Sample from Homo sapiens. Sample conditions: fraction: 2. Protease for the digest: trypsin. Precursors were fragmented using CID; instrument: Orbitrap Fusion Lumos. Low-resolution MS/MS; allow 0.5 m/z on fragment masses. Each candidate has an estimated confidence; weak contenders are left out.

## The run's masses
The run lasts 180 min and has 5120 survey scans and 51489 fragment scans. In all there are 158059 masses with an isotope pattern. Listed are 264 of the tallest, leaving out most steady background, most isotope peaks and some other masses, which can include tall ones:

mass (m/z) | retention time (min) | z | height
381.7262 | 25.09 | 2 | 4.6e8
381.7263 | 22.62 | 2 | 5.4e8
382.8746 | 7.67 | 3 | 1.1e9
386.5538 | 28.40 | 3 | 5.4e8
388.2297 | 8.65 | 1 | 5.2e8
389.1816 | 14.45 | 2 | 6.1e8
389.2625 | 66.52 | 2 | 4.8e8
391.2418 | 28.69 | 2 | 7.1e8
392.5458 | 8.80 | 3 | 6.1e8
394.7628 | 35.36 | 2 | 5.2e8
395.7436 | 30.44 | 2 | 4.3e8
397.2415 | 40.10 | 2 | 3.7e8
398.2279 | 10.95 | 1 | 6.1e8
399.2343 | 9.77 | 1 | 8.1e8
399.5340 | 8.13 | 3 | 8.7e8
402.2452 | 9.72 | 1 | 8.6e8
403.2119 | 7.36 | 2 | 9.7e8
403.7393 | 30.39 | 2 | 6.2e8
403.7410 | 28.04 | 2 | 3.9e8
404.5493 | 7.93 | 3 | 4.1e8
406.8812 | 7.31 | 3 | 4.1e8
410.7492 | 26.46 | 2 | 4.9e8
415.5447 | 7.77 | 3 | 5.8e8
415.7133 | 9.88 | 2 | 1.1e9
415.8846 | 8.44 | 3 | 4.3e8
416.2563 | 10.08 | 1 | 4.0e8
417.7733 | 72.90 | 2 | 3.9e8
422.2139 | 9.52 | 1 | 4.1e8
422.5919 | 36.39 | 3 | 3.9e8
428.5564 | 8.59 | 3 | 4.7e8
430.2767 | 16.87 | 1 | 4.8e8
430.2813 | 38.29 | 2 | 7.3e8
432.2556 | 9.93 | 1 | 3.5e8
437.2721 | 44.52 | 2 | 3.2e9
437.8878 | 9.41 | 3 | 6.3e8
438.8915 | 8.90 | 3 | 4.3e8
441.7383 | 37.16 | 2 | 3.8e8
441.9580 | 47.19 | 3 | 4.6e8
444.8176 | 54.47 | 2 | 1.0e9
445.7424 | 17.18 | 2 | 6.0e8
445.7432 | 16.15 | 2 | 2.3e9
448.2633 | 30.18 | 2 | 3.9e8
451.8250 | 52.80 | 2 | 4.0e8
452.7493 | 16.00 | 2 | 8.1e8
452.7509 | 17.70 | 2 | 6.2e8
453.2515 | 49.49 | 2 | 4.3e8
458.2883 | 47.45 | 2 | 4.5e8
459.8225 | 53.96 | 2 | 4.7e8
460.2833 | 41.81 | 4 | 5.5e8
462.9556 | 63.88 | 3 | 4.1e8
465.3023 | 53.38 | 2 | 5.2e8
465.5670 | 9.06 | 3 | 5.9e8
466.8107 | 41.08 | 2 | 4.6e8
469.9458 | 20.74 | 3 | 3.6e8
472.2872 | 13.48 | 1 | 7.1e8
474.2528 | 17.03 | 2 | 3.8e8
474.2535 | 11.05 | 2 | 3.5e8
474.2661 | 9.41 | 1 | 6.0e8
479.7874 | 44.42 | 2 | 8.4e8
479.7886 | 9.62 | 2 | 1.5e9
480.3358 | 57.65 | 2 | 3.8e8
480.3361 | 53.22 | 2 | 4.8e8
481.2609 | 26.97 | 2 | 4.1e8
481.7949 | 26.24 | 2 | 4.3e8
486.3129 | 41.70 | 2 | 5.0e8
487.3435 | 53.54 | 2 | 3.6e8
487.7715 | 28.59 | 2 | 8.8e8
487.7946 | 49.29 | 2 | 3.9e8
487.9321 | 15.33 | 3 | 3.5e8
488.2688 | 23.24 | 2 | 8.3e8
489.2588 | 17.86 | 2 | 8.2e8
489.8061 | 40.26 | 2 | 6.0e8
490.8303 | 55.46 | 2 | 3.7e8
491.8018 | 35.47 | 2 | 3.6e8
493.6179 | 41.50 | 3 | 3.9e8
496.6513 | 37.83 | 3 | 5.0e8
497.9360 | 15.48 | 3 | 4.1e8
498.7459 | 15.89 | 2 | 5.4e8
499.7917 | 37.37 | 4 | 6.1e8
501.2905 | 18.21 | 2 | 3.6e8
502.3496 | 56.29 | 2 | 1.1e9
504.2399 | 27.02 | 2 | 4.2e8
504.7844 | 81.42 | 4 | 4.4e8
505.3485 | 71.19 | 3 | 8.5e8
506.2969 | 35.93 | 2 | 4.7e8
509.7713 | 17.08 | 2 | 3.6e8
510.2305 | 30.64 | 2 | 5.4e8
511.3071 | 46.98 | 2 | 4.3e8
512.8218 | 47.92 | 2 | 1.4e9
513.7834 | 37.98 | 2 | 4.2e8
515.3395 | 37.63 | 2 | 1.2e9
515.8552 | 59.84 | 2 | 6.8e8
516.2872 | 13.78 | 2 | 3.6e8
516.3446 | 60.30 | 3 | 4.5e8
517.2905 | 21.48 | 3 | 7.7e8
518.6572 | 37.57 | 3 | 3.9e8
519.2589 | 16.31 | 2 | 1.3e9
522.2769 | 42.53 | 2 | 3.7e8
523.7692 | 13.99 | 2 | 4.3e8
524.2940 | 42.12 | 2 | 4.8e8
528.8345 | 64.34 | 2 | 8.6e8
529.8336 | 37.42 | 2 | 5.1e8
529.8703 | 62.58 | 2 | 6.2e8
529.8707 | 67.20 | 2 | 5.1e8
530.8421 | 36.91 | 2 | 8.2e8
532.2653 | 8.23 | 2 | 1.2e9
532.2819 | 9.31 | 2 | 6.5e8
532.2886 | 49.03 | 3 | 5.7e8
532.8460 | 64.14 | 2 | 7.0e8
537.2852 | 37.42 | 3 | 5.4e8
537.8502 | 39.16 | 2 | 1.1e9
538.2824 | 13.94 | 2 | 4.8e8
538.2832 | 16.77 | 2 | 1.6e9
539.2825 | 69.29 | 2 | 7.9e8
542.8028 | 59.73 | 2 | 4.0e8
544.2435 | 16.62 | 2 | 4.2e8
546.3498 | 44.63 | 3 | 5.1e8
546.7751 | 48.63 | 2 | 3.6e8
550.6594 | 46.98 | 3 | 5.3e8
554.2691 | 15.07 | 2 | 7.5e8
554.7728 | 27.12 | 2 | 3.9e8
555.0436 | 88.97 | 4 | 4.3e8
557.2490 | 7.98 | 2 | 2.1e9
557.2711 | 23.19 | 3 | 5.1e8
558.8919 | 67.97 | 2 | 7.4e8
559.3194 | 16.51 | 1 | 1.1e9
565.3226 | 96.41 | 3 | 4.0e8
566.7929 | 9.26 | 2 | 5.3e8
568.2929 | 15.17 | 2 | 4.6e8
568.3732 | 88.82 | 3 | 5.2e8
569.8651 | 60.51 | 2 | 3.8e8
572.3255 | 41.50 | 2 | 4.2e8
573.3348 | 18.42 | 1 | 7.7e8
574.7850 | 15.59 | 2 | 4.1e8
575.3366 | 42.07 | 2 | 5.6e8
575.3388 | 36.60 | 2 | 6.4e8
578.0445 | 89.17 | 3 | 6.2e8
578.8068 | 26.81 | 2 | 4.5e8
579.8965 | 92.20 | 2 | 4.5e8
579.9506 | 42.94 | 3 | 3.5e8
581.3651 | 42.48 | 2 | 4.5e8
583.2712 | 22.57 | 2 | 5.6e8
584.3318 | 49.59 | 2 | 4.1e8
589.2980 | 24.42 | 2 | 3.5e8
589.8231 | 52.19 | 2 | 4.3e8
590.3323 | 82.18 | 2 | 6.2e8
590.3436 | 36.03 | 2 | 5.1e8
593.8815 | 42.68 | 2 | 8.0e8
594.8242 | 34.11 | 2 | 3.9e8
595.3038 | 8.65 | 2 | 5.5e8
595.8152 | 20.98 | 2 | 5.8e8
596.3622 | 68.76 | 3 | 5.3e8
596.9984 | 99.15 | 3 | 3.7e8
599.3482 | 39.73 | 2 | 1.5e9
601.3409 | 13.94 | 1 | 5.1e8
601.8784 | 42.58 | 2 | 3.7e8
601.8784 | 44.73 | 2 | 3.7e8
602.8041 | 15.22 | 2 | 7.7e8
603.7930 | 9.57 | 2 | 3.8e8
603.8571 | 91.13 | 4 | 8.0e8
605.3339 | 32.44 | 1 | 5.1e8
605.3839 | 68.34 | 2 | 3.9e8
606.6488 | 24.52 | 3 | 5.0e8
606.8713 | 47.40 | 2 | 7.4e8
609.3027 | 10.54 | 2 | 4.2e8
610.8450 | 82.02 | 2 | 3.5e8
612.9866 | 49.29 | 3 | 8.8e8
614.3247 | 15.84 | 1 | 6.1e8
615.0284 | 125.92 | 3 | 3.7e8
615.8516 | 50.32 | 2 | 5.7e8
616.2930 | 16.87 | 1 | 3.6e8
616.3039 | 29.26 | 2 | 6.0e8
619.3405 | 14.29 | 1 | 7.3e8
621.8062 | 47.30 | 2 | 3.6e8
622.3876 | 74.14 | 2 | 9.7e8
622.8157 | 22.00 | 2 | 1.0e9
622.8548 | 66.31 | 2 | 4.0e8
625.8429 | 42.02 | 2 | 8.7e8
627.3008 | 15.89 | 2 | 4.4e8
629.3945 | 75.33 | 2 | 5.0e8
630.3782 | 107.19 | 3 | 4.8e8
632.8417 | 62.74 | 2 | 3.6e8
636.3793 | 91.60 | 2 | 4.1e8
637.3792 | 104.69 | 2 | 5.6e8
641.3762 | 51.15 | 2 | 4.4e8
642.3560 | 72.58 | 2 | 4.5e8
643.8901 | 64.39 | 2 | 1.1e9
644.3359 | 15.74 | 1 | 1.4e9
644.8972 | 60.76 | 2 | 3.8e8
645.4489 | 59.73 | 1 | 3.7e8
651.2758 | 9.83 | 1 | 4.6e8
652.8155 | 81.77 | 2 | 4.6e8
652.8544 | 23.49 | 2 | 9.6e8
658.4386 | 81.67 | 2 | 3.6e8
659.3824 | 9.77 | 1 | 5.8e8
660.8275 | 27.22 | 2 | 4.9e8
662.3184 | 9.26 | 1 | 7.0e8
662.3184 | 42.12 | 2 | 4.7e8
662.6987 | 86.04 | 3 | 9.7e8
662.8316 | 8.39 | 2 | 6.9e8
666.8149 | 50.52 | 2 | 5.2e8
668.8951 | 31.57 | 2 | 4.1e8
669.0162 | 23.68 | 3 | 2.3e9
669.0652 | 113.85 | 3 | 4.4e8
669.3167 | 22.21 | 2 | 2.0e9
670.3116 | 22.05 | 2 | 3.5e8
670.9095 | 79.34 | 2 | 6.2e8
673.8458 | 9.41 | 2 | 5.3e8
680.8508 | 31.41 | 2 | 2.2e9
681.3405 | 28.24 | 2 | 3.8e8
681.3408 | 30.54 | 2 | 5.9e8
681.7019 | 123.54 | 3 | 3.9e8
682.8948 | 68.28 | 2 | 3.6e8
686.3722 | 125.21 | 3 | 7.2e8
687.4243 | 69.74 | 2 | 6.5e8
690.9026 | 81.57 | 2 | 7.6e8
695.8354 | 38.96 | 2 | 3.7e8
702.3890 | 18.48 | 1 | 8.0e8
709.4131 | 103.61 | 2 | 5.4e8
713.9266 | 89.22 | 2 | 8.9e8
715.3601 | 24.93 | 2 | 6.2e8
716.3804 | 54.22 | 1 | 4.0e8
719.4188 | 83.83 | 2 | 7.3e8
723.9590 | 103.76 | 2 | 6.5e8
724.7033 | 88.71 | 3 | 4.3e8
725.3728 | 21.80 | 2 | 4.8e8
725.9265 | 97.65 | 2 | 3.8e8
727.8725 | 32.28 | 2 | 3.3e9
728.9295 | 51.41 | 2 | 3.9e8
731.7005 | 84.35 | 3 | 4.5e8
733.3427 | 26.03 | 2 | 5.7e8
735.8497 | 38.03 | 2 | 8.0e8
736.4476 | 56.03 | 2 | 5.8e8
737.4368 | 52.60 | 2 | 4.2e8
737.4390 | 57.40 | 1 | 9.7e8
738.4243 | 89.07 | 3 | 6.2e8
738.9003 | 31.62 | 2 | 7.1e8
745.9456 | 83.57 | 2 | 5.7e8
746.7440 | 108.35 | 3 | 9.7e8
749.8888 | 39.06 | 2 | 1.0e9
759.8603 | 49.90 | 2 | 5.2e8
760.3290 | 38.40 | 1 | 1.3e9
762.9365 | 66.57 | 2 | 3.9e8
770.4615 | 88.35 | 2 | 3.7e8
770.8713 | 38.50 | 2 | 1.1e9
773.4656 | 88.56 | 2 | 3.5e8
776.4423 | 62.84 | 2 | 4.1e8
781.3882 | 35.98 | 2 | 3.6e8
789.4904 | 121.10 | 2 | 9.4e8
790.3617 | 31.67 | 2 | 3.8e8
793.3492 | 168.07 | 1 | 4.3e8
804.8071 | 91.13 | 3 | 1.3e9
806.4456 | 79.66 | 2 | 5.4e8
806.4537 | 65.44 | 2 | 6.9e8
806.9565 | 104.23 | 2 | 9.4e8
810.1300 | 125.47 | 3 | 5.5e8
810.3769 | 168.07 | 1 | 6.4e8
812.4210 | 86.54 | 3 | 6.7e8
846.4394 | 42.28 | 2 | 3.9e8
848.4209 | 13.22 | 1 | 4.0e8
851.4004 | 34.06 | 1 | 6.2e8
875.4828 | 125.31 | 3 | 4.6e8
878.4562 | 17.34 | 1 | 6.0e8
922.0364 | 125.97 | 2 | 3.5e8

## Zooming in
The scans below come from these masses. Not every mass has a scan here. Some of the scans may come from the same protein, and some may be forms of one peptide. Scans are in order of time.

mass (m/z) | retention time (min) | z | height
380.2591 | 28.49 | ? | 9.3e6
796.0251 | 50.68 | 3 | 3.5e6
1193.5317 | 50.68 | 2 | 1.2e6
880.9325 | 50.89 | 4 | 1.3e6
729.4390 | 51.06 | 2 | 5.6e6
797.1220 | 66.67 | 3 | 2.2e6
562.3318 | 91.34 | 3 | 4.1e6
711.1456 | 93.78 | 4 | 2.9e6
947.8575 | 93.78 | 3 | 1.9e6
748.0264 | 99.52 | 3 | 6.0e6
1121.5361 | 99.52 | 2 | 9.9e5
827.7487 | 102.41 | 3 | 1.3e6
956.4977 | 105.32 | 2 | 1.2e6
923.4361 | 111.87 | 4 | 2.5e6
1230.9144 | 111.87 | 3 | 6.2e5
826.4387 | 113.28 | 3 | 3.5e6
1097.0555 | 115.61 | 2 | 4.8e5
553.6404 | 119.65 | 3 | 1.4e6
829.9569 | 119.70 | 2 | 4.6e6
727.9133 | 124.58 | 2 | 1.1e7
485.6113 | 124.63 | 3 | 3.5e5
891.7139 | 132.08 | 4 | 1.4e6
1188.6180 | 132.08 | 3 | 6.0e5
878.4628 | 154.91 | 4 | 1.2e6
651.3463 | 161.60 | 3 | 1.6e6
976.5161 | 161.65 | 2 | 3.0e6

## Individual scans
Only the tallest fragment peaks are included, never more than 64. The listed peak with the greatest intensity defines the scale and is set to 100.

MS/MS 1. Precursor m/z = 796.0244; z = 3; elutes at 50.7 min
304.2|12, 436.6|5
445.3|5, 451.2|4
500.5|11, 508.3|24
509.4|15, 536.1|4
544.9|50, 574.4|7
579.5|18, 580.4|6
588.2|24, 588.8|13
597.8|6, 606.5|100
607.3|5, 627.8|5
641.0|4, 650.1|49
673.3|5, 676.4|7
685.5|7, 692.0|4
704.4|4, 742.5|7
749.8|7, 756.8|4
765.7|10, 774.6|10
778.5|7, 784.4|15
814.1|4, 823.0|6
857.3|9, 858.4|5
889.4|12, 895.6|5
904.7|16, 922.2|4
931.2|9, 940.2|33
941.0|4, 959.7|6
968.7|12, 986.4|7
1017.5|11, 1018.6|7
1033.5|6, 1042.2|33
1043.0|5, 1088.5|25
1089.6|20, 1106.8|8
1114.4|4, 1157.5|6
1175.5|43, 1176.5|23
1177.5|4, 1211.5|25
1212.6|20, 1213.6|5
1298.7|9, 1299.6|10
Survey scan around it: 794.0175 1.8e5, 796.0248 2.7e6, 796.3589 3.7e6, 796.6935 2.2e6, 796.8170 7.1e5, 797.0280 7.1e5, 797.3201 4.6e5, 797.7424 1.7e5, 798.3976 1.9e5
Proposed peptide: [+229.1629]-AEENTDQASPQEDYAGFER
Conf.: 0.99
Fragment assignments:
304.2  y2
451.2  y3
508.3  y4
544.9  b8++
579.5  b9-H2O++ or y5
588.2  b9++
606.5  y10++
627.8  b10-H2O++
650.1  y11++
673.3  b4
676.4  y12-H2O++
685.5  y12++
742.5  y6
765.7  b12++
823.0  b13++
857.3  y7
858.4  y7 M+1
889.4  b6
895.6  b14-H2O++
904.7  b14++
940.2  b15++
968.7  b16++
986.4  y8
1017.5  b7
1018.6  b7 M+1
1042.2  b17++
1088.5  b8
1089.6  b8 M+1
1114.4  y9
1157.5  b9-H2O
1175.5  b9
1176.5  b9 M+1
1211.5  y10
1212.6  y10 M+1
1298.7  y11

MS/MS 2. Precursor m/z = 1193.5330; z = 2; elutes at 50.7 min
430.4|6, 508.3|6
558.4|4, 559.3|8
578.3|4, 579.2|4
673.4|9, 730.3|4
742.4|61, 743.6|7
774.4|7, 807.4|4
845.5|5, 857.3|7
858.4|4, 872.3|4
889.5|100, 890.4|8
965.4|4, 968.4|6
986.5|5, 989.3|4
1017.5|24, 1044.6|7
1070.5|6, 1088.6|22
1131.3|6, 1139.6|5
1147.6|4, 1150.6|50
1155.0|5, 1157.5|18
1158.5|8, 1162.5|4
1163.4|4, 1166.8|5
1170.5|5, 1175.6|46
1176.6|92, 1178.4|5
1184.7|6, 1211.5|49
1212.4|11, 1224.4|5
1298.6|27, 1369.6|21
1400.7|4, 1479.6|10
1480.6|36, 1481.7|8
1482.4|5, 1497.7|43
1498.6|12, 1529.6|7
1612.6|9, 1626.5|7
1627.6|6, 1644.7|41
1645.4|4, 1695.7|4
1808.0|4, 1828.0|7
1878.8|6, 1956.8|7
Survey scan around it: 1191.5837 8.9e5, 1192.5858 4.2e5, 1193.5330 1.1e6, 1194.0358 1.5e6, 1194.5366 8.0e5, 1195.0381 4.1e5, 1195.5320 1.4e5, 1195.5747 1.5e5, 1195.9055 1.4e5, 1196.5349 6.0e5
Same neutral mass as scan 1, in a different charge state and at about the same time. Shared peaks include scan 1's b8, b9, y4, y6, y7, y8, y10 and y11.
Proposed peptide: [+229.1629]-AEENTDQASPQEDYAGFER
Conf.: 0.99
Fragment assignments:
430.4  b2
508.3  y4
559.3  b3
673.4  b4
742.4  y6
774.4  b5
857.3  y7
858.4  y7 M+1
872.3  b6-NH3
889.5  b6
890.4  b6 M+1
968.4  y8-H2O
986.5  y8
1017.5  b7
1070.5  b8-H2O
1088.6  b8
1147.6  a9
1157.5  b9-H2O
1175.6  b9
1184.7  parent-H2O++
1211.5  y10
1212.4  y10 M+1
1298.6  y11
1369.6  y12
1400.7  b11
1479.6  y13-H2O
1480.6  y13-NH3
1481.7  y13-NH3 M+1
1497.7  y13
1498.6  y13 M+1
1529.6  b12
1612.6  y14
1644.7  b13
1695.7  y15-H2O
1808.0  b14
1878.8  b15
1956.8  y17

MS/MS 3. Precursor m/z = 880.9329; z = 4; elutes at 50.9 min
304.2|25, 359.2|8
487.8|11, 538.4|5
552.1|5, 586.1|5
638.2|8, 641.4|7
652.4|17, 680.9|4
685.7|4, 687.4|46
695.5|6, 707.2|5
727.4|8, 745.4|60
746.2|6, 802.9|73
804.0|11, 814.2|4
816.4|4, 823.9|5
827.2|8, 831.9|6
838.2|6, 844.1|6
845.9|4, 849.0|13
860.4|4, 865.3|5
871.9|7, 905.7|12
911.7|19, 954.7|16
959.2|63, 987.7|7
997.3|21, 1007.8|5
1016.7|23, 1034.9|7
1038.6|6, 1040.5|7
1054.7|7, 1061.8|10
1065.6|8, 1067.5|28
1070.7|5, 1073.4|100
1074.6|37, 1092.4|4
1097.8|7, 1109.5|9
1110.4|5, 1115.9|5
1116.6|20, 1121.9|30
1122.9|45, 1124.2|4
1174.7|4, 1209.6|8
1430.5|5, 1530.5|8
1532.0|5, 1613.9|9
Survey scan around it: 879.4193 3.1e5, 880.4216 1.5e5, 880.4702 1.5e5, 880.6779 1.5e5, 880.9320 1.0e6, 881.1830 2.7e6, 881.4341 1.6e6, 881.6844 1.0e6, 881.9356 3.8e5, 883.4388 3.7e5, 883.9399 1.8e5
Proposed peptide: [+229.1629]-EEK[+229.1629]EEAEADDGGQGEDK[+229.1629]INEQIDER
Conf.: 0.99
Fragment assignments:
304.2  y2
359.2  b1
487.8  b4++
652.4  b7++
687.4  y9++
745.4  b9++
802.9  b10++
838.2  y12++
905.7  b19-H2O+++
911.7  b19+++
954.7  b20+++
959.2  y15++
997.3  b21+++
1016.7  y16++ or y8
1065.6  b16-H2O++ or y17-NH3++
1067.5  b23-H2O+++ or b23-NH3+++
1073.4  b23+++
1109.5  y18++
1116.6  b24+++
1174.7  b6
1209.6  y20++

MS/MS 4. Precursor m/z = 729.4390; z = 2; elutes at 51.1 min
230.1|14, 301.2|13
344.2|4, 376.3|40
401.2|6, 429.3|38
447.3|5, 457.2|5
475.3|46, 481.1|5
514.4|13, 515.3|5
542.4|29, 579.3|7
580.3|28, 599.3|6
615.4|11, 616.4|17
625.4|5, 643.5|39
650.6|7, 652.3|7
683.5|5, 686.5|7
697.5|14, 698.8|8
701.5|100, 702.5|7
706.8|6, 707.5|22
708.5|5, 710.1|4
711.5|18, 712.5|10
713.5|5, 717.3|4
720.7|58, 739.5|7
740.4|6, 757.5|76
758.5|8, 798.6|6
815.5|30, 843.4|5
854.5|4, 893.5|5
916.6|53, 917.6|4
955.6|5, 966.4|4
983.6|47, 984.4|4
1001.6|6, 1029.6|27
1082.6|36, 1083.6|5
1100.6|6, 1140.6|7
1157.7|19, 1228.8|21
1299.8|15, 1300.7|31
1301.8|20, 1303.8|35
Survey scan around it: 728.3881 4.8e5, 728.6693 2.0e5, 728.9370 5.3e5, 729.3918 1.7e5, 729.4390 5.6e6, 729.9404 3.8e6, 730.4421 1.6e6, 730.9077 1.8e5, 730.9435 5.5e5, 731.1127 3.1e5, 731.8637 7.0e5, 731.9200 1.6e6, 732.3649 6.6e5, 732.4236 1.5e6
Proposed peptide: [+229.1629]-AQLTNPEVK[+229.1629]
Conf.: 0.99
Fragment assignments:
301.2  b1
376.3  y1
429.3  b2
475.3  y2
514.4  a3
542.4  b3
615.4  a4
625.4  b4-H2O
643.5  b4
683.5  y4-H2O
701.5  y4
702.5  y4 M+1
720.7  parent-H2O++
739.5  b5-H2O
757.5  b5
758.5  b5 M+1
798.6  y5-NH3
815.5  y5
854.5  b6
916.6  y6
917.6  y6 M+1
955.6  a7
966.4  b7-NH3
983.6  b7
984.4  b7 M+1
1029.6  y7
1082.6  b8
1083.6  b8 M+1
1140.6  y8-NH3
1157.7  y8

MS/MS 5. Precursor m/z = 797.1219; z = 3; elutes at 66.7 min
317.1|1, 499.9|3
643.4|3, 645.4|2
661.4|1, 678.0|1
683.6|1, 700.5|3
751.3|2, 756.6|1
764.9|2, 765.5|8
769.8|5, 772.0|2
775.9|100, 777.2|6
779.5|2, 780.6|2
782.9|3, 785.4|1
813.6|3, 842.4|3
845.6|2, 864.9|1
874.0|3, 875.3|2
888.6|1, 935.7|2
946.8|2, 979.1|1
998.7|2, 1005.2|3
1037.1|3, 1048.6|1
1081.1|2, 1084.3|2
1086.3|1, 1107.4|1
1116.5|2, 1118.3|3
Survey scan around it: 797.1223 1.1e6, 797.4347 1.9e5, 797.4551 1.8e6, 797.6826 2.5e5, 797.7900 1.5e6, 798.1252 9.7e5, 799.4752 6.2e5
Proposed peptide: [+229.1629]-SPQVK[+229.1629]PASTM[+15.9949]GMGPLGK[+229.1629]
Conf.: 0.75
Close rivals: [+229.1629]-SPQVK[+229.1629]PASTMGM[+15.9949]GPLGK[+229.1629] [0.15]
These differ only in where the modification sits.
Fragment assignments for the first candidate:
499.9  b5++
643.4  y4
700.5  y5
813.6  y6-H2O
874.0  b13++
1037.1  y16++

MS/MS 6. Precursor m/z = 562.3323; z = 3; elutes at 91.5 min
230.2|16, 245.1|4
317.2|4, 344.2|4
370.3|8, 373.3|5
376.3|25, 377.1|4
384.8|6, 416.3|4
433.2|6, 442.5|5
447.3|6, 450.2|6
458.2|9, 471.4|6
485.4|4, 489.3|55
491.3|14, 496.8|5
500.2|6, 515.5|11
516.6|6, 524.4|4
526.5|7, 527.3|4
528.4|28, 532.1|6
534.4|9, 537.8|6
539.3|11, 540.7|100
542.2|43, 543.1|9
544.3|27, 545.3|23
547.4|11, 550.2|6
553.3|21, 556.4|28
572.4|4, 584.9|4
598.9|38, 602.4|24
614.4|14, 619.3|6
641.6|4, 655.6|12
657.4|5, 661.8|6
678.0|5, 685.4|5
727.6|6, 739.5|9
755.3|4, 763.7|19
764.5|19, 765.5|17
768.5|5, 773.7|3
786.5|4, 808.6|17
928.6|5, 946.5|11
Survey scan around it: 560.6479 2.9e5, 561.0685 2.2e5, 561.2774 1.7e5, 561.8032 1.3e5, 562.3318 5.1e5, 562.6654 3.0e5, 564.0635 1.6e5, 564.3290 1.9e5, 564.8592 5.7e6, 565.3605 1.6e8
Proposed peptide: [+229.1629]-LDNLTC[+57.0215]HLLK[+229.1629]
Conf.: 0.99
Fragment assignments:
370.3  y4++
376.3  y1
377.1  y1 M+1
450.2  y5++
458.2  b2
489.3  y2
542.2  b7++
544.3  a3
556.4  parent-H2O+++
572.4  b3
598.9  b8++
602.4  y3
614.4  y8++
655.6  b9++
685.4  b4
739.5  y4
786.5  b5
946.5  b6

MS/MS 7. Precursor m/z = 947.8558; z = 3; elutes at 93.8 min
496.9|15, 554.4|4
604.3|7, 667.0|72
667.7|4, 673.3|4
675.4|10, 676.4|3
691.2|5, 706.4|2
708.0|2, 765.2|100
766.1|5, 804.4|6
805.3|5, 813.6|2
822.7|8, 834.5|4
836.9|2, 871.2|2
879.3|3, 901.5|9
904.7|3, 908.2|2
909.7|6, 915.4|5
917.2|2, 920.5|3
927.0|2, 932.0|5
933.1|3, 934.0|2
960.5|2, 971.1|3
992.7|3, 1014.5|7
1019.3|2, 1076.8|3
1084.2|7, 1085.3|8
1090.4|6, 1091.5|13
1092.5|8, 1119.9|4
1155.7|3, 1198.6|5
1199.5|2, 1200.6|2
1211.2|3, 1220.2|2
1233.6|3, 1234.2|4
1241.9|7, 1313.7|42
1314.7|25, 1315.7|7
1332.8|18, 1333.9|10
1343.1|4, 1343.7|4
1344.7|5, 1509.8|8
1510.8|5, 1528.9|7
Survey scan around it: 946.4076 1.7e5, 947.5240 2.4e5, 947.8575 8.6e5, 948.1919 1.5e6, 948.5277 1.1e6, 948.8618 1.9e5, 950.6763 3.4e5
Proposed peptide: [+229.1629]-MGGEAPELALDPVPQDASTK[+229.1629]K[+229.1629]
Conf.: 0.99
Fragment assignments:
496.9  y5++
554.4  y6++
604.3  b4
667.0  y8++
675.4  b5
676.4  b5 M+1
765.2  y10++
822.7  y11++
834.5  y3
901.5  b7
971.1  y14++
992.7  y5
1014.5  b8
1084.2  y16++
1198.6  b10
1199.5  b10 M+1
1233.6  b20++
1313.7  b11
1314.7  b11 M+1
1332.8  y8
1333.9  y8 M+1
1509.8  b13
1510.8  b13 M+1
1528.9  y10

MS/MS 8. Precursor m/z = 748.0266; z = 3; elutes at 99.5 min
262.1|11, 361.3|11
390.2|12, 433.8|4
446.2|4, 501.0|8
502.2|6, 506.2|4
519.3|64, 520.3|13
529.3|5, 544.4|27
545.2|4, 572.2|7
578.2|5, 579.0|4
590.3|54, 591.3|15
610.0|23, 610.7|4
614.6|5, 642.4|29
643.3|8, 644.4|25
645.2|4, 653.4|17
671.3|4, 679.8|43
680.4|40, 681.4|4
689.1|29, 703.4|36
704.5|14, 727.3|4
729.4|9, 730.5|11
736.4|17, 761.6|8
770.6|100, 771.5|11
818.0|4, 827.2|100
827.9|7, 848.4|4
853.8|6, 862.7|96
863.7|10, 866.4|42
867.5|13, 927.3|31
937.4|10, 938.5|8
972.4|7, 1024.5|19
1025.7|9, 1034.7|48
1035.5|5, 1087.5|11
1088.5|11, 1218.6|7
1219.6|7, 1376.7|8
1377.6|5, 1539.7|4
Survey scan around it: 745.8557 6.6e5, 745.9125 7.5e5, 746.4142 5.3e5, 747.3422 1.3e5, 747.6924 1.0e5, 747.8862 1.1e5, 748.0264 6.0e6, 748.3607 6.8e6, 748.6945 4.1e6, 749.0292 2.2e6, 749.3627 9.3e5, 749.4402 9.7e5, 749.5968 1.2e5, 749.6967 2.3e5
Proposed peptide: [+229.1629]-MPAISDQDMSAYLAEQSR
Conf.: 0.99
Fragment assignments:
262.1  y2
361.3  b1
390.2  y3
433.8  y7++
519.3  y4
520.3  y4 M+1
529.3  b3
544.4  b8++
572.2  y5-H2O
578.2  y10++
590.3  y5
591.3  y5 M+1
610.0  b9++
642.4  b4
643.3  b4 M+1
644.4  b10-H2O++
653.4  b10++
679.8  b11-H2O++
689.1  b11++
703.4  y6
704.5  y6 M+1
729.4  b5
761.6  b12-H2O++
770.6  b12++
818.0  b13-H2O++
827.2  b13++
862.7  b14++
866.4  y7
867.5  y7 M+1
927.3  b15++
937.4  y8
972.4  b7
1024.5  y9
1025.7  y9 M+1
1034.7  b17++
1087.5  b8
1218.6  b9
1376.7  b11
1377.6  b11 M+1
1539.7  b12

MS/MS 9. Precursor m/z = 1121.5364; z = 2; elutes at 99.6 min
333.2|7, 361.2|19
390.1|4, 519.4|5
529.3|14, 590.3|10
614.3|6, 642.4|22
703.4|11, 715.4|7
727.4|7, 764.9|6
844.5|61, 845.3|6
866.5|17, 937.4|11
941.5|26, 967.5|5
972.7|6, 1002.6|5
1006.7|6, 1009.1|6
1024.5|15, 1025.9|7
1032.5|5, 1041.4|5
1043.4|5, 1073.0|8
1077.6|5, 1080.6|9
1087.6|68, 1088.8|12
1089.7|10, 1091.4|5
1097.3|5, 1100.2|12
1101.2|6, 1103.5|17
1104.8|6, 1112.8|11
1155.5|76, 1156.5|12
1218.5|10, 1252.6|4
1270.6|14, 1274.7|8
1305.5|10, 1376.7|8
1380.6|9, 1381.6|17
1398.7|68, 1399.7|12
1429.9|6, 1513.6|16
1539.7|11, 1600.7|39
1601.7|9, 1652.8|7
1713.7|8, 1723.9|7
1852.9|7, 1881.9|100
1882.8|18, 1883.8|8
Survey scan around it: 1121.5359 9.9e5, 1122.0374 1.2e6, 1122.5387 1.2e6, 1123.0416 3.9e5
Same neutral mass as scan 8, at another charge and at about the same time. Shared peaks include that scan's b12, y3, y4, y5, y6, y7, y8 and y9.
Proposed peptide: [+229.1629]-MPAISDQDMSAYLAEQSR
Conf.: 0.99
Fragment assignments:
333.2  a1
361.2  b1
390.1  y3
519.4  y4
529.3  b3
590.3  y5
614.3  a4
642.4  b4
703.4  y6
844.5  b6
845.3  b6 M+1
866.5  y7
937.4  y8
941.5  y17++
972.7  b7
1024.5  y9
1087.6  b8
1112.8  parent-H2O++
1155.5  y10
1156.5  y10 M+1
1218.5  b9
1252.6  y11-H2O
1270.6  y11
1305.5  b10
1376.7  b11
1380.6  y12-H2O
1381.6  y12-NH3
1398.7  y12
1399.7  y12 M+1
1513.6  y13
1539.7  b12
1600.7  y14
1601.7  y14 M+1
1652.8  b13
1713.7  y15
1723.9  b14
1852.9  b15
1881.9  y17
1882.8  y17 M+1

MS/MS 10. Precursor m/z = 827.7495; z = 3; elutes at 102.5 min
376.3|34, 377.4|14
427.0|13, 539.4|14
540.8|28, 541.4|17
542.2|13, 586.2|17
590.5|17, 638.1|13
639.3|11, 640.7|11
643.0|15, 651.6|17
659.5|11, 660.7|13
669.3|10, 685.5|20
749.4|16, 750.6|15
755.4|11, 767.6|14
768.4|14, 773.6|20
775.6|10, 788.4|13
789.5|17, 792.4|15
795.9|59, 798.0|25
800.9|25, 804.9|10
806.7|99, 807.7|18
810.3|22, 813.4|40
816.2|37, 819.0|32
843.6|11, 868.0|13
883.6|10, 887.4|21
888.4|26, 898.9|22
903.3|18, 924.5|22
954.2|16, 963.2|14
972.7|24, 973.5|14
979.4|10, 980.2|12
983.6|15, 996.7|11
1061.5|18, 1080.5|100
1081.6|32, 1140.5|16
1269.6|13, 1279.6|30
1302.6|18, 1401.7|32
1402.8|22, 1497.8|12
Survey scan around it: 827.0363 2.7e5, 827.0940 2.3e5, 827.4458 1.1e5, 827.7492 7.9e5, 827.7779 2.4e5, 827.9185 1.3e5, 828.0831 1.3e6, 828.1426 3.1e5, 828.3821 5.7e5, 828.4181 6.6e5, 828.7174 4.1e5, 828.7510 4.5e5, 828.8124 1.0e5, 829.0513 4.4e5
Proposed peptide: [+229.1629]-GIWVGTESQDVPWEELHNR
Conf.: 0.90
Fragment assignments:
539.4  y4
540.8  y8++
590.5  y9++
643.0  b10-H2O++
685.5  b4
755.4  y12++
963.2  b15-H2O++
1080.5  y8
1081.6  y8 M+1
1302.6  b10
1401.7  b11
1402.8  b11 M+1

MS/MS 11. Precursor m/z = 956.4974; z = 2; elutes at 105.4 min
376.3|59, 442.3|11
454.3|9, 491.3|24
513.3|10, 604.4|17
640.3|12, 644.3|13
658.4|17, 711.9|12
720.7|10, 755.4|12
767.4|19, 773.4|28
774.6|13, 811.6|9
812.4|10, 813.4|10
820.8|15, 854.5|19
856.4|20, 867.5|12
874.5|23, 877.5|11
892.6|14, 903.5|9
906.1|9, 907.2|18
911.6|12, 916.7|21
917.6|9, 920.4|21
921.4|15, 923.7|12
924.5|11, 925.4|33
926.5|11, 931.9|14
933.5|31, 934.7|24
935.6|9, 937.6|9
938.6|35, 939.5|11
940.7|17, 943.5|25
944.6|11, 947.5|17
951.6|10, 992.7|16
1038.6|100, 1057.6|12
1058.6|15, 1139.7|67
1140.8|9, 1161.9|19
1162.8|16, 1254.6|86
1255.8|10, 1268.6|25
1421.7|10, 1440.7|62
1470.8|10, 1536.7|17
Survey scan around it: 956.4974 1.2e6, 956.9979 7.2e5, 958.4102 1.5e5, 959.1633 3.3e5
Proposed peptide: TGLSLWDTSPSYIDK[+229.1629]
Conf.: 0.99
Fragment assignments:
376.3  y1
454.3  b5-H2O
491.3  y2
604.4  y3
640.3  b6-H2O
658.4  b6
755.4  b7-H2O
767.4  y4
773.4  b7
854.5  y5
856.4  b8-H2O
874.5  b8
877.5  y13++
906.1  y14++
933.5  y6-H2O
943.5  b9-H2O
944.6  b9-H2O M+1
947.5  parent-H2O++
951.6  y6
1038.6  y7
1058.6  b10
1139.7  y8
1140.8  y8 M+1
1254.6  y9
1255.8  y9 M+1
1421.7  b13
1440.7  y10
1536.7  b14

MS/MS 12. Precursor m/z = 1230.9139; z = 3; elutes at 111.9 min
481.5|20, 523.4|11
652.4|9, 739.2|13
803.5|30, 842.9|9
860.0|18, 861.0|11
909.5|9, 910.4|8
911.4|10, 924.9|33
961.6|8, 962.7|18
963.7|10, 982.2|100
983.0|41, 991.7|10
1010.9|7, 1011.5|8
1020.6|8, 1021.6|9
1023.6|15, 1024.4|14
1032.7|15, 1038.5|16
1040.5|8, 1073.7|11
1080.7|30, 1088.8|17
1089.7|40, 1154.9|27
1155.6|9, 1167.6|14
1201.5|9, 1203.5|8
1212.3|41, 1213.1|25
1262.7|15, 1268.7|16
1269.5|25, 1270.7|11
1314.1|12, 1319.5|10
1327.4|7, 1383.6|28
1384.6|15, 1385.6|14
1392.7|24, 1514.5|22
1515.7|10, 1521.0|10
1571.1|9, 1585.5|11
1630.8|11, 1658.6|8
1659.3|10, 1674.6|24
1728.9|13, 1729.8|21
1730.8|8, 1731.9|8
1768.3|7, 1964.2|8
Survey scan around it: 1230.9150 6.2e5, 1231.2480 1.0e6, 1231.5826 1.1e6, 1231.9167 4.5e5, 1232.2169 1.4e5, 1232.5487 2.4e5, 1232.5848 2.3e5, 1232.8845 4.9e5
Proposed peptide: [+229.1629]-DSGK[+229.1629]DQEEEEIEDTLMDTEEQEEFK[+229.1629]
Conf.: 0.99
Fragment assignments:
481.5  b5++
523.4  y2
652.4  y3
739.2  b9++
803.5  b10++
860.0  b11++
909.5  y5
924.9  b12++
961.6  b5
982.2  b13++
1020.6  y6-H2O
1021.6  y6-NH3
1023.6  b14-H2O++
1032.7  b14++
1038.5  y6
1154.9  b16++
1167.6  y7
1201.5  b7-NH3
1212.3  b17++
1262.7  b18++
1268.7  y8
1327.4  b19++
1383.6  y9
1384.6  y9 M+1
1514.5  y10
1515.7  y10 M+1
1658.6  b24++
1728.9  y12

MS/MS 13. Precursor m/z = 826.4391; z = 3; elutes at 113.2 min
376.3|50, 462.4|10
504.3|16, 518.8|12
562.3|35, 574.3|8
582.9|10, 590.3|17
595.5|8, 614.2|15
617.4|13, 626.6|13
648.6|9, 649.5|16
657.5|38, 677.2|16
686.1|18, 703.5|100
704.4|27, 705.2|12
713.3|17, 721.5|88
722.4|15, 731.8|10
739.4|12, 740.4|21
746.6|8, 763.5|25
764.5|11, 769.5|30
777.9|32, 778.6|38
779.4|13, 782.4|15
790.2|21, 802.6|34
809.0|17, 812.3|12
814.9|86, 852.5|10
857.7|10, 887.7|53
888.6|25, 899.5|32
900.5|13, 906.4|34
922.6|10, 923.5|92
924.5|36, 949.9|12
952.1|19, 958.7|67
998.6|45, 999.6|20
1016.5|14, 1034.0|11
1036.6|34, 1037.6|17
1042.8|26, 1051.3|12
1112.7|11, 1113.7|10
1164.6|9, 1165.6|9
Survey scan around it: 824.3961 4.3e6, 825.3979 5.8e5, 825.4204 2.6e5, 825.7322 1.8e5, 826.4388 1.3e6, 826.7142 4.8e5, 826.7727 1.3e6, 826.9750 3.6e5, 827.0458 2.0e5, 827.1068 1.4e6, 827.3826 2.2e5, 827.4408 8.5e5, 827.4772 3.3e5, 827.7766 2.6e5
Proposed peptide: [+229.1629]-C[+57.0215]SLLPVVNNSGAIC[+57.0215]NSWK[+229.1629]
Conf.: 0.99
Fragment assignments:
376.3  y1
462.4  y5++
518.8  y6++
562.3  y2
582.9  y8++
590.3  b3
626.6  y9++
649.5  y3
657.5  b10++
686.1  b11++
703.5  b4
704.4  b4 M+1
721.5  b12++
740.4  y11++
763.5  y4
764.5  y4 M+1
777.9  b13++
782.4  b5-H2O
790.2  y12++
887.7  y14++
899.5  b6
900.5  b6 M+1
923.5  y5
924.5  y5 M+1
958.7  b16++
998.6  b7
999.6  b7 M+1
1036.6  y6
1037.6  y6 M+1
1112.7  b8
1164.6  y8

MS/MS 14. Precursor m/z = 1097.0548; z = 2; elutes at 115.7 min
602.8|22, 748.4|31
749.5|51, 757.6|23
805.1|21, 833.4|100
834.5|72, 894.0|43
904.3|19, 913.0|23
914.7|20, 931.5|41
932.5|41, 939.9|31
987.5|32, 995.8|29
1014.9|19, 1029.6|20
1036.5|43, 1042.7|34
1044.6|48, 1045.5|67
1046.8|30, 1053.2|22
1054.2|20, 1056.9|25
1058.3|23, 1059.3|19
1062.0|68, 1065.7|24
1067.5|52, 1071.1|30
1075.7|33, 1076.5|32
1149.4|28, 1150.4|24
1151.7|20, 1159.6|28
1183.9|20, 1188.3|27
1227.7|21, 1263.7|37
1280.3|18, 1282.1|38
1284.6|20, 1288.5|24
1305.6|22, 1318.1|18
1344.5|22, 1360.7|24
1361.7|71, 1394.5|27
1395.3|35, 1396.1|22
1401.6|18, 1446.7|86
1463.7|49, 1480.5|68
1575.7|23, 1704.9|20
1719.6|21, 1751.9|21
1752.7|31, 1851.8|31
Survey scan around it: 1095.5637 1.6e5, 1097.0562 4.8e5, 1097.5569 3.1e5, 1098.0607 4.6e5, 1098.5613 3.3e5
Proposed peptide: [+229.1629]-LVC[+57.0215]ESLINSDTLEWER
Conf.: 0.90
Fragment assignments:
833.4  y6
931.5  b6
1044.6  b7
1149.4  y9
1150.4  y9 M+1
1227.7  b9-H2O
1360.7  b10
1751.9  y14

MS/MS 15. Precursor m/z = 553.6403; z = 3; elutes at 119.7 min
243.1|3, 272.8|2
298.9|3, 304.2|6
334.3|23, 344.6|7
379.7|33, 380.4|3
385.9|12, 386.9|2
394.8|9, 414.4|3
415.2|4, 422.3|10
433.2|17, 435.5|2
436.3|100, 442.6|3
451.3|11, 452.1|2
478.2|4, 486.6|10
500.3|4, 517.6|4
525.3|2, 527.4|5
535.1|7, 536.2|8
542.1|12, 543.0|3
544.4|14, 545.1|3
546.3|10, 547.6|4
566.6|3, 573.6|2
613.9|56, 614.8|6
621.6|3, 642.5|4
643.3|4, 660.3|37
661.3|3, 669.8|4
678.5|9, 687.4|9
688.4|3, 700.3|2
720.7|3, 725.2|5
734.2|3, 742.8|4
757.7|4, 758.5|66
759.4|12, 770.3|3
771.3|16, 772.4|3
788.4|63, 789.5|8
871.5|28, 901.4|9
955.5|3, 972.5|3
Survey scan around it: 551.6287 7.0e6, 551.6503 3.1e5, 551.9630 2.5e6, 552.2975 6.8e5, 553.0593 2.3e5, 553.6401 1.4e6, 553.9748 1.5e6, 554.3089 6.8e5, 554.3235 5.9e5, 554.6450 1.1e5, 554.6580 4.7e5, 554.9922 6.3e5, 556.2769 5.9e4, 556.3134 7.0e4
Proposed peptide: [+229.1629]-AILC[+57.0215]AIQNLEER
Conf.: 0.99
Fragment assignments:
304.2  y2
379.7  b5++
385.9  y6-H2O++
394.8  y6++
414.4  b2
415.2  y3-H2O
433.2  y3
436.3  b6++
451.3  y7++
486.6  y8++
500.3  b7++
527.4  b3
546.3  y4
613.9  b9++
643.3  y5-NH3
660.3  y5
661.3  y5 M+1
678.5  b10++
687.4  b4
688.4  b4 M+1
758.5  b5
759.4  b5 M+1
770.3  y6-H2O
771.3  y6-NH3
772.4  y6-NH3 M+1
788.4  y6
789.5  y6 M+1
871.5  b6
901.4  y7
972.5  y8

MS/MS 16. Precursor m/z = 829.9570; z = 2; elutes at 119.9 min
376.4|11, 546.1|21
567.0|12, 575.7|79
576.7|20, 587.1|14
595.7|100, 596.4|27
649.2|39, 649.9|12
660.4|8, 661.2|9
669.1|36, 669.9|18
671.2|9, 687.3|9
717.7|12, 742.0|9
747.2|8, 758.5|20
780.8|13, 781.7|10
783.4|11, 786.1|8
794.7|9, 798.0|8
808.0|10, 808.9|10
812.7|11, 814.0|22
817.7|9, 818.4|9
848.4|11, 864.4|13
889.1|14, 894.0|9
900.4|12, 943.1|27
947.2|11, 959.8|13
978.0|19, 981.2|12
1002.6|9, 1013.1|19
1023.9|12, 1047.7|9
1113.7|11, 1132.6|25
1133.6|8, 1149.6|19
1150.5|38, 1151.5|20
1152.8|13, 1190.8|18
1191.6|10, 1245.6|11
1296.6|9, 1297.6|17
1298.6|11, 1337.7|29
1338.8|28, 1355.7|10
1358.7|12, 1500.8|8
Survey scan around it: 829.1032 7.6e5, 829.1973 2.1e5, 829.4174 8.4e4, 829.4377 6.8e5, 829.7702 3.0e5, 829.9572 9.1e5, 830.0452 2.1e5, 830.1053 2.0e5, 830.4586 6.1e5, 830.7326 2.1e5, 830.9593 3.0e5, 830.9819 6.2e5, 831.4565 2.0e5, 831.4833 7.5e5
Same neutral mass as scan 15, in a different charge state and at about the same time. Shared peaks include scan 15's b4, b5, y4 and y5.
Proposed peptide: [+229.1629]-AILC[+57.0215]AIQNLEER
Conf.: 0.99
Fragment assignments:
546.1  y4
567.0  y9++
660.4  y5
687.3  b4
758.5  b5
1113.7  b8
1132.6  y9
1133.6  y9 M+1
1245.6  y10
1337.7  b10-H2O
1355.7  b10
1358.7  y11

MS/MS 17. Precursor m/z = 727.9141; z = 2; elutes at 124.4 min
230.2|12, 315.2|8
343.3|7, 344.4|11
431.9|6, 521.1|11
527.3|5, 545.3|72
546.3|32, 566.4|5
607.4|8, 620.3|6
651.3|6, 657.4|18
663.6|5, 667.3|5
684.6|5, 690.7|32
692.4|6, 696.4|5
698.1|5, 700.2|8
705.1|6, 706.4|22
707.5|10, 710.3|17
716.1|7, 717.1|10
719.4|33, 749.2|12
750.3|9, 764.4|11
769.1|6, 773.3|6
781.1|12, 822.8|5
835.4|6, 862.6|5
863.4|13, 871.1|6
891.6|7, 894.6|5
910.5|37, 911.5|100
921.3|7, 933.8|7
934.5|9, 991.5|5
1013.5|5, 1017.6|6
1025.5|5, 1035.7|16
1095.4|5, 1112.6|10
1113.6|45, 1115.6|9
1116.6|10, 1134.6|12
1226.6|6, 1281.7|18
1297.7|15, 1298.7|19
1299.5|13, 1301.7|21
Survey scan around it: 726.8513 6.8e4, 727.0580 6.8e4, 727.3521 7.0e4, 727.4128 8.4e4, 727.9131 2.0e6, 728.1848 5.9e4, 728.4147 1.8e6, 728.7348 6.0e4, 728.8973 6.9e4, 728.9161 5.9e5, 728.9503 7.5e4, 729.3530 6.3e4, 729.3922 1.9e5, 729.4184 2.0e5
Proposed peptide: [+229.1629]-ISDFGLATVFR
Conf.: 0.99
Fragment assignments:
315.2  a1
343.3  b1
527.3  b3-H2O
545.3  b3
546.3  b3 M+1
692.4  b4
706.4  y6
707.5  y6 M+1
719.4  parent-H2O++
749.2  b5
862.6  b6
910.5  y8
1025.5  y9
1095.4  y10-NH3
1112.6  y10
1115.6  b9-H2O

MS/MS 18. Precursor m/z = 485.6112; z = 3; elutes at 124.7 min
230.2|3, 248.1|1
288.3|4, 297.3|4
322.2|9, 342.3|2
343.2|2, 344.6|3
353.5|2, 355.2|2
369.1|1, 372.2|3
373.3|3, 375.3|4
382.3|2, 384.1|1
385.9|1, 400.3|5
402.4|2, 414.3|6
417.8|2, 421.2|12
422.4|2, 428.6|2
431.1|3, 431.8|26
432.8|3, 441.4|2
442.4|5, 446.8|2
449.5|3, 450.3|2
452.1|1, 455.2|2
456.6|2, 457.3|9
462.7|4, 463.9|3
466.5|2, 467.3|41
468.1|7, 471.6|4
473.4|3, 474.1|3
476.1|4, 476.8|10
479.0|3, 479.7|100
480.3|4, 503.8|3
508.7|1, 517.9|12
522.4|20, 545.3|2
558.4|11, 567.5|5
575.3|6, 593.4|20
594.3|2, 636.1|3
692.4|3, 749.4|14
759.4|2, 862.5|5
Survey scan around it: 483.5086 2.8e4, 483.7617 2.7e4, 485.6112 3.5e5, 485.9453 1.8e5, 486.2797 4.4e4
Same neutral mass as scan 17, at another charge and at about the same time. The peaks in common include that scan's b3, b4, b5 and b6.
Proposed peptide: [+229.1629]-ISDFGLATVFR
Conf.: 0.99
Fragment assignments:
297.3  y5++
322.2  y2
375.3  b5++
421.2  y3
422.4  y3 M+1
431.8  b6++
467.3  b7++
479.7  parent-H2O+++
517.9  b8++
522.4  y4
545.3  b3
558.4  b9-H2O++
567.5  b9++
575.3  y5-H2O
593.4  y5
594.3  y5 M+1
692.4  b4
749.4  b5
862.5  b6

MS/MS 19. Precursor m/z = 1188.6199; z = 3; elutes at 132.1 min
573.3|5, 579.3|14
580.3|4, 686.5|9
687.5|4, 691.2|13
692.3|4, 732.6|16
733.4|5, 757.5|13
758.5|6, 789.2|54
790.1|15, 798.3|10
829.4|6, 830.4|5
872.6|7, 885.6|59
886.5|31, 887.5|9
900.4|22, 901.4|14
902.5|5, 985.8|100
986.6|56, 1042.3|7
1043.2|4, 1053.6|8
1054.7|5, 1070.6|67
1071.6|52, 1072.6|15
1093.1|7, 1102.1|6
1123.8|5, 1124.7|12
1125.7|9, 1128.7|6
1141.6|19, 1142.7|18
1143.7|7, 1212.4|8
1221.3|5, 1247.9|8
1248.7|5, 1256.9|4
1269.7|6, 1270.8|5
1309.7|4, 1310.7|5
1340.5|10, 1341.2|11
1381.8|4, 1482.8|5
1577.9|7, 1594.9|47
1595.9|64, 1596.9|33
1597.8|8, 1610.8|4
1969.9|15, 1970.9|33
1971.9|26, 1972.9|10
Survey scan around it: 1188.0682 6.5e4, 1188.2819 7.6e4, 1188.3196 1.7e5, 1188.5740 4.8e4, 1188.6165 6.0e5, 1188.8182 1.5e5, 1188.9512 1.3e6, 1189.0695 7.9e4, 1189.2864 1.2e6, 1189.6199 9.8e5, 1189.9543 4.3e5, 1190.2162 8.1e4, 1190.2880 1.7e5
Proposed peptide: [+229.1629]-ETLLAQPAAGQATIPEWC[+57.0215]QGAAPSGLEGELLR
Conf.: 0.99
Fragment assignments:
573.3  b3
686.5  b4
687.5  b4 M+1
757.5  b5
758.5  b5 M+1
798.3  b14++
829.4  y7
872.6  y16++
885.6  b6
886.5  y8
887.5  y8 M+1
985.8  y18++
1042.3  y19++
1070.6  y10
1071.6  y10 M+1
1124.7  b9
1125.7  b9 M+1
1141.6  y11
1269.7  y13
1270.8  y13 M+1
1309.7  b11
1340.5  y26++
1577.9  b14-NH3
1594.9  b14
1969.9  y18

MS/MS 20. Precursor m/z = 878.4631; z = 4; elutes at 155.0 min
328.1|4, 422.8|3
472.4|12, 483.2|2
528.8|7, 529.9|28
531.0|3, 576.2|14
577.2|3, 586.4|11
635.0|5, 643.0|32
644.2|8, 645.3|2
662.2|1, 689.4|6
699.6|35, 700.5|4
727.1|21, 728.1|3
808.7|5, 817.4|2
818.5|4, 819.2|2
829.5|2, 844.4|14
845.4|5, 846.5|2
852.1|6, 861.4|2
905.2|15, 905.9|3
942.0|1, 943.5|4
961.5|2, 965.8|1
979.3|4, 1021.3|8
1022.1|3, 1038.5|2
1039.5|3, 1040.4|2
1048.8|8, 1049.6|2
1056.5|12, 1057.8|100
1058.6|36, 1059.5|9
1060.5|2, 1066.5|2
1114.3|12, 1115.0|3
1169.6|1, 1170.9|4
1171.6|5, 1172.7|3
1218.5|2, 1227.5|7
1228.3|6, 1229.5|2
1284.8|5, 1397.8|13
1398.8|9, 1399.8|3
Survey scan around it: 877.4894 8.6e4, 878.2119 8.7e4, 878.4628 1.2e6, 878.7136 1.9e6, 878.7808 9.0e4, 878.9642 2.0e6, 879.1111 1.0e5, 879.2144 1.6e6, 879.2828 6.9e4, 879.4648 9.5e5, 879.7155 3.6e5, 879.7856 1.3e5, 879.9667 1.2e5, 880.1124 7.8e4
Proposed peptide: [+229.1629]-GQLC[+57.0215]GVVLDLIPSNLSYPSPIPGSQLPSGC[+57.0215]R
Conf.: 0.99
Fragment assignments:
472.4  b7++ or y9-H2O++
529.9  y10++
576.2  y5
577.2  y5 M+1
586.4  y11++ or b9++
635.0  y12++
643.0  b10++
689.4  y6
699.6  b11++
727.1  y14++
808.7  y15++
817.4  y7
844.4  b6
845.4  b6 M+1
852.1  y16++
905.2  b15++
943.5  b7
961.5  y9
1021.3  b17-H2O++
1039.5  b8-NH3
1040.4  b8-NH3 M+1
1048.8  y20-H2O++
1056.5  b8
1057.8  y20++
1114.3  y21++
1397.8  b11
1398.8  b11 M+1

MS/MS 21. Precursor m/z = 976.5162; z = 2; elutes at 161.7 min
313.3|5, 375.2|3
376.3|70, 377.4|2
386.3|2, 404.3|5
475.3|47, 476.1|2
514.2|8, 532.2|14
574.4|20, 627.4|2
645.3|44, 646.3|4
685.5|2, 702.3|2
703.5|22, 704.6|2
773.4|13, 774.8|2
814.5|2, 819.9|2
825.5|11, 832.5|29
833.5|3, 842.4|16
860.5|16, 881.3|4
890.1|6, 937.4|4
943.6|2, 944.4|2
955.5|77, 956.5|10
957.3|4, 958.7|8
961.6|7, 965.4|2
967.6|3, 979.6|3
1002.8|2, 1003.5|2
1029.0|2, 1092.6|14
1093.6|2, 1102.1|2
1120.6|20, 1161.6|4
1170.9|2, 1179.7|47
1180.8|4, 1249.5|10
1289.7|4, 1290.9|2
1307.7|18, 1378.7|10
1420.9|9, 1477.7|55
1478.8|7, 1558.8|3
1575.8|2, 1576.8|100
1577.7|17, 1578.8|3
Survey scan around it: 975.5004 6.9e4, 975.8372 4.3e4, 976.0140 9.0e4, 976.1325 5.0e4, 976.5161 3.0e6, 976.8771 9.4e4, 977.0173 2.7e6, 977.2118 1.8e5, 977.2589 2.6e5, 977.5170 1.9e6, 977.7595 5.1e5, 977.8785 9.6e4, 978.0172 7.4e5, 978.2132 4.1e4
Proposed peptide: [+42.0106]-METQLQSIFEEVVK[+229.1629]
Conf.: 0.99
Fragment assignments:
376.3  y1
377.4  y1 M+1
404.3  b3
475.3  y2
514.2  b4-H2O
532.2  b4
574.4  y3
627.4  b5-H2O
645.3  b5
646.3  b5 M+1
685.5  y4-H2O
703.5  y4
704.6  y4 M+1
773.4  b6
814.5  y5-H2O
825.5  y12++
832.5  y5
833.5  y5 M+1
842.4  b7-H2O
860.5  b7
890.1  y13++
955.5  b8-H2O
961.6  y6-H2O
967.6  parent-H2O++
979.6  y6
1092.6  y7
1093.6  y7 M+1
1120.6  b9
1161.6  y8-H2O
1179.7  y8
1180.8  y8 M+1
1249.5  b10
1289.7  y9-H2O
1307.7  y9
1378.7  b11
1420.9  y10
1477.7  b12
1478.8  b12 M+1
1558.8  b13-H2O
1576.8  b13
1577.7  b13 M+1

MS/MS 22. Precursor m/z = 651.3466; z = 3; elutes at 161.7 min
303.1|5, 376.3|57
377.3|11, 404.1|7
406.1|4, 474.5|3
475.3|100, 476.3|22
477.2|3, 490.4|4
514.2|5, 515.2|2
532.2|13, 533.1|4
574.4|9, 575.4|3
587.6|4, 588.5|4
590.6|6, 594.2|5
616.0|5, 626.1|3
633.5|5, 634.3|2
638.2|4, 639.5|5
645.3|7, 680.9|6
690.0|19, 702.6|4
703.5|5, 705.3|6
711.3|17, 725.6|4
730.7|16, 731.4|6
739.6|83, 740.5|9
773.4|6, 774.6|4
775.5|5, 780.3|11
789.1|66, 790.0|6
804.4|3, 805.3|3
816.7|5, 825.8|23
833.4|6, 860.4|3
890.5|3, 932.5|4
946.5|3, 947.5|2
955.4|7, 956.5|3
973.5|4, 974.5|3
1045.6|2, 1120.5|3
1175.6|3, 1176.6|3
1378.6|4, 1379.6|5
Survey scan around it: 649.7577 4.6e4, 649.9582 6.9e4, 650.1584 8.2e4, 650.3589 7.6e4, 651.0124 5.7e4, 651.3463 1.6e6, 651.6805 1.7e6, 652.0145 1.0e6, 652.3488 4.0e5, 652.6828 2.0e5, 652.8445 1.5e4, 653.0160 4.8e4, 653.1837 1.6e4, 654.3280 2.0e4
Same neutral mass as scan 21, in a different charge state and at about the same time. Shared peaks include that scan's b7, b9, b11, y1, y2, y3, y4 and y12++.
Proposed peptide: [+42.0106]-METQLQSIFEEVVK[+229.1629]
Conf.: 0.99
Fragment assignments:
303.1  b2
376.3  y1
377.3  y1 M+1
404.1  b3
475.3  y2
476.3  y2 M+1
490.4  y6++
514.2  b4-H2O
532.2  b4
533.1  b4 M+1
574.4  y3
575.4  y3 M+1
645.3  b5
690.0  b11++
703.5  y4
711.3  y10++
730.7  b12-H2O++
739.6  b12++
773.4  b6
780.3  b13-H2O++ or b13-NH3++
789.1  b13++
825.8  y12++
860.4  b7
955.4  b8-H2O
973.5  b8
1120.5  b9
1378.6  b11

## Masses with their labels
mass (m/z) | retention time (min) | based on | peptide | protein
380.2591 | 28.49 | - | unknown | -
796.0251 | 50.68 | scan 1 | [+229.1629]-AEENTDQASPQEDYAGFER | MDN1
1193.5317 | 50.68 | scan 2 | [+229.1629]-AEENTDQASPQEDYAGFER | MDN1
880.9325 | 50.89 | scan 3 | [+229.1629]-EEK[+229.1629]EEAEADDGGQGEDK[+229.1629]INEQIDER | MDN1
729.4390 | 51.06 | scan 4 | [+229.1629]-AQLTNPEVK[+229.1629] | PLXNA1
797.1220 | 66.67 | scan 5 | [+229.1629]-SPQVK[+229.1629]PASTM[+15.9949]GMGPLGK[+229.1629] (site uncertain) | TCOF1
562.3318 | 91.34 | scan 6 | [+229.1629]-LDNLTC[+57.0215]HLLK[+229.1629] | MDN1
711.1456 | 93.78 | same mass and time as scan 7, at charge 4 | [+229.1629]-MGGEAPELALDPVPQDASTK[+229.1629]K[+229.1629] | BAX
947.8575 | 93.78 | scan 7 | [+229.1629]-MGGEAPELALDPVPQDASTK[+229.1629]K[+229.1629] | BAX
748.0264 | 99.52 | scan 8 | [+229.1629]-MPAISDQDMSAYLAEQSR | PLXNA1
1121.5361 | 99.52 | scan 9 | [+229.1629]-MPAISDQDMSAYLAEQSR | PLXNA1
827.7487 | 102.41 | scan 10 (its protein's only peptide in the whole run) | [+229.1629]-GIWVGTESQDVPWEELHNR | FANCF (rests on one peptide)
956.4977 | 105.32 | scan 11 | TGLSLWDTSPSYIDK[+229.1629] | CHEK1
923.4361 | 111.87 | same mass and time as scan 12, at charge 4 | [+229.1629]-DSGK[+229.1629]DQEEEEIEDTLMDTEEQEEFK[+229.1629] | MDN1
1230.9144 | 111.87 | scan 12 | [+229.1629]-DSGK[+229.1629]DQEEEEIEDTLMDTEEQEEFK[+229.1629] | MDN1
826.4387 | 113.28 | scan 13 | [+229.1629]-C[+57.0215]SLLPVVNNSGAIC[+57.0215]NSWK[+229.1629] | MED23
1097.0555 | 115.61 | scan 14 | [+229.1629]-LVC[+57.0215]ESLINSDTLEWER | MED23
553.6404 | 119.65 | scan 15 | [+229.1629]-AILC[+57.0215]AIQNLEER | MDN1
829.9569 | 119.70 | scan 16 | [+229.1629]-AILC[+57.0215]AIQNLEER | MDN1
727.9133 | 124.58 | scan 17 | [+229.1629]-ISDFGLATVFR | CHEK1
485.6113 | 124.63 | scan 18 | [+229.1629]-ISDFGLATVFR | CHEK1
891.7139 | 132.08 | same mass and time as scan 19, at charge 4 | [+229.1629]-ETLLAQPAAGQATIPEWC[+57.0215]QGAAPSGLEGELLR | MDN1
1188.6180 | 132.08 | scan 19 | [+229.1629]-ETLLAQPAAGQATIPEWC[+57.0215]QGAAPSGLEGELLR | MDN1
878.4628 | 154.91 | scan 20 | [+229.1629]-GQLC[+57.0215]GVVLDLIPSNLSYPSPIPGSQLPSGC[+57.0215]R | MDN1
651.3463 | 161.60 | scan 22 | [+42.0106]-METQLQSIFEEVVK[+229.1629] | MED23
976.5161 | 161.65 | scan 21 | [+42.0106]-METQLQSIFEEVVK[+229.1629] | MED23

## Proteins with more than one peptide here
- Scans 1, 2, 3, 6, 12, 15, 16, 19 and 20: 7 peptides of Midasin (MDN1, Q9NU22). These scans cover residues 3303-3312, 4024-4055, 4342-4372, 4514-4525, 4530-4548, 4832-4856 and 5176-5200 of its 5596 residues.
- Scans 4, 8 and 9: 2 peptides of Plexin-A1 (PLXNA1, Q9UIW2). These scans cover residues 1033-1041 and 1823-1840 of its 1896 residues.
- Scans 11, 17 and 18: 2 peptides of Serine/threonine-protein kinase Chk1 (CHEK1, O14757). These scans cover residues 146-156 and 323-337 of its 476 residues.
- Scans 13, 14, 21 and 22: 3 peptides of Mediator of RNA polymerase II transcription subunit 23 (MED23, Q9ULK4). These scans cover residues 1-14, 96-111 and 225-242 of its 1368 residues.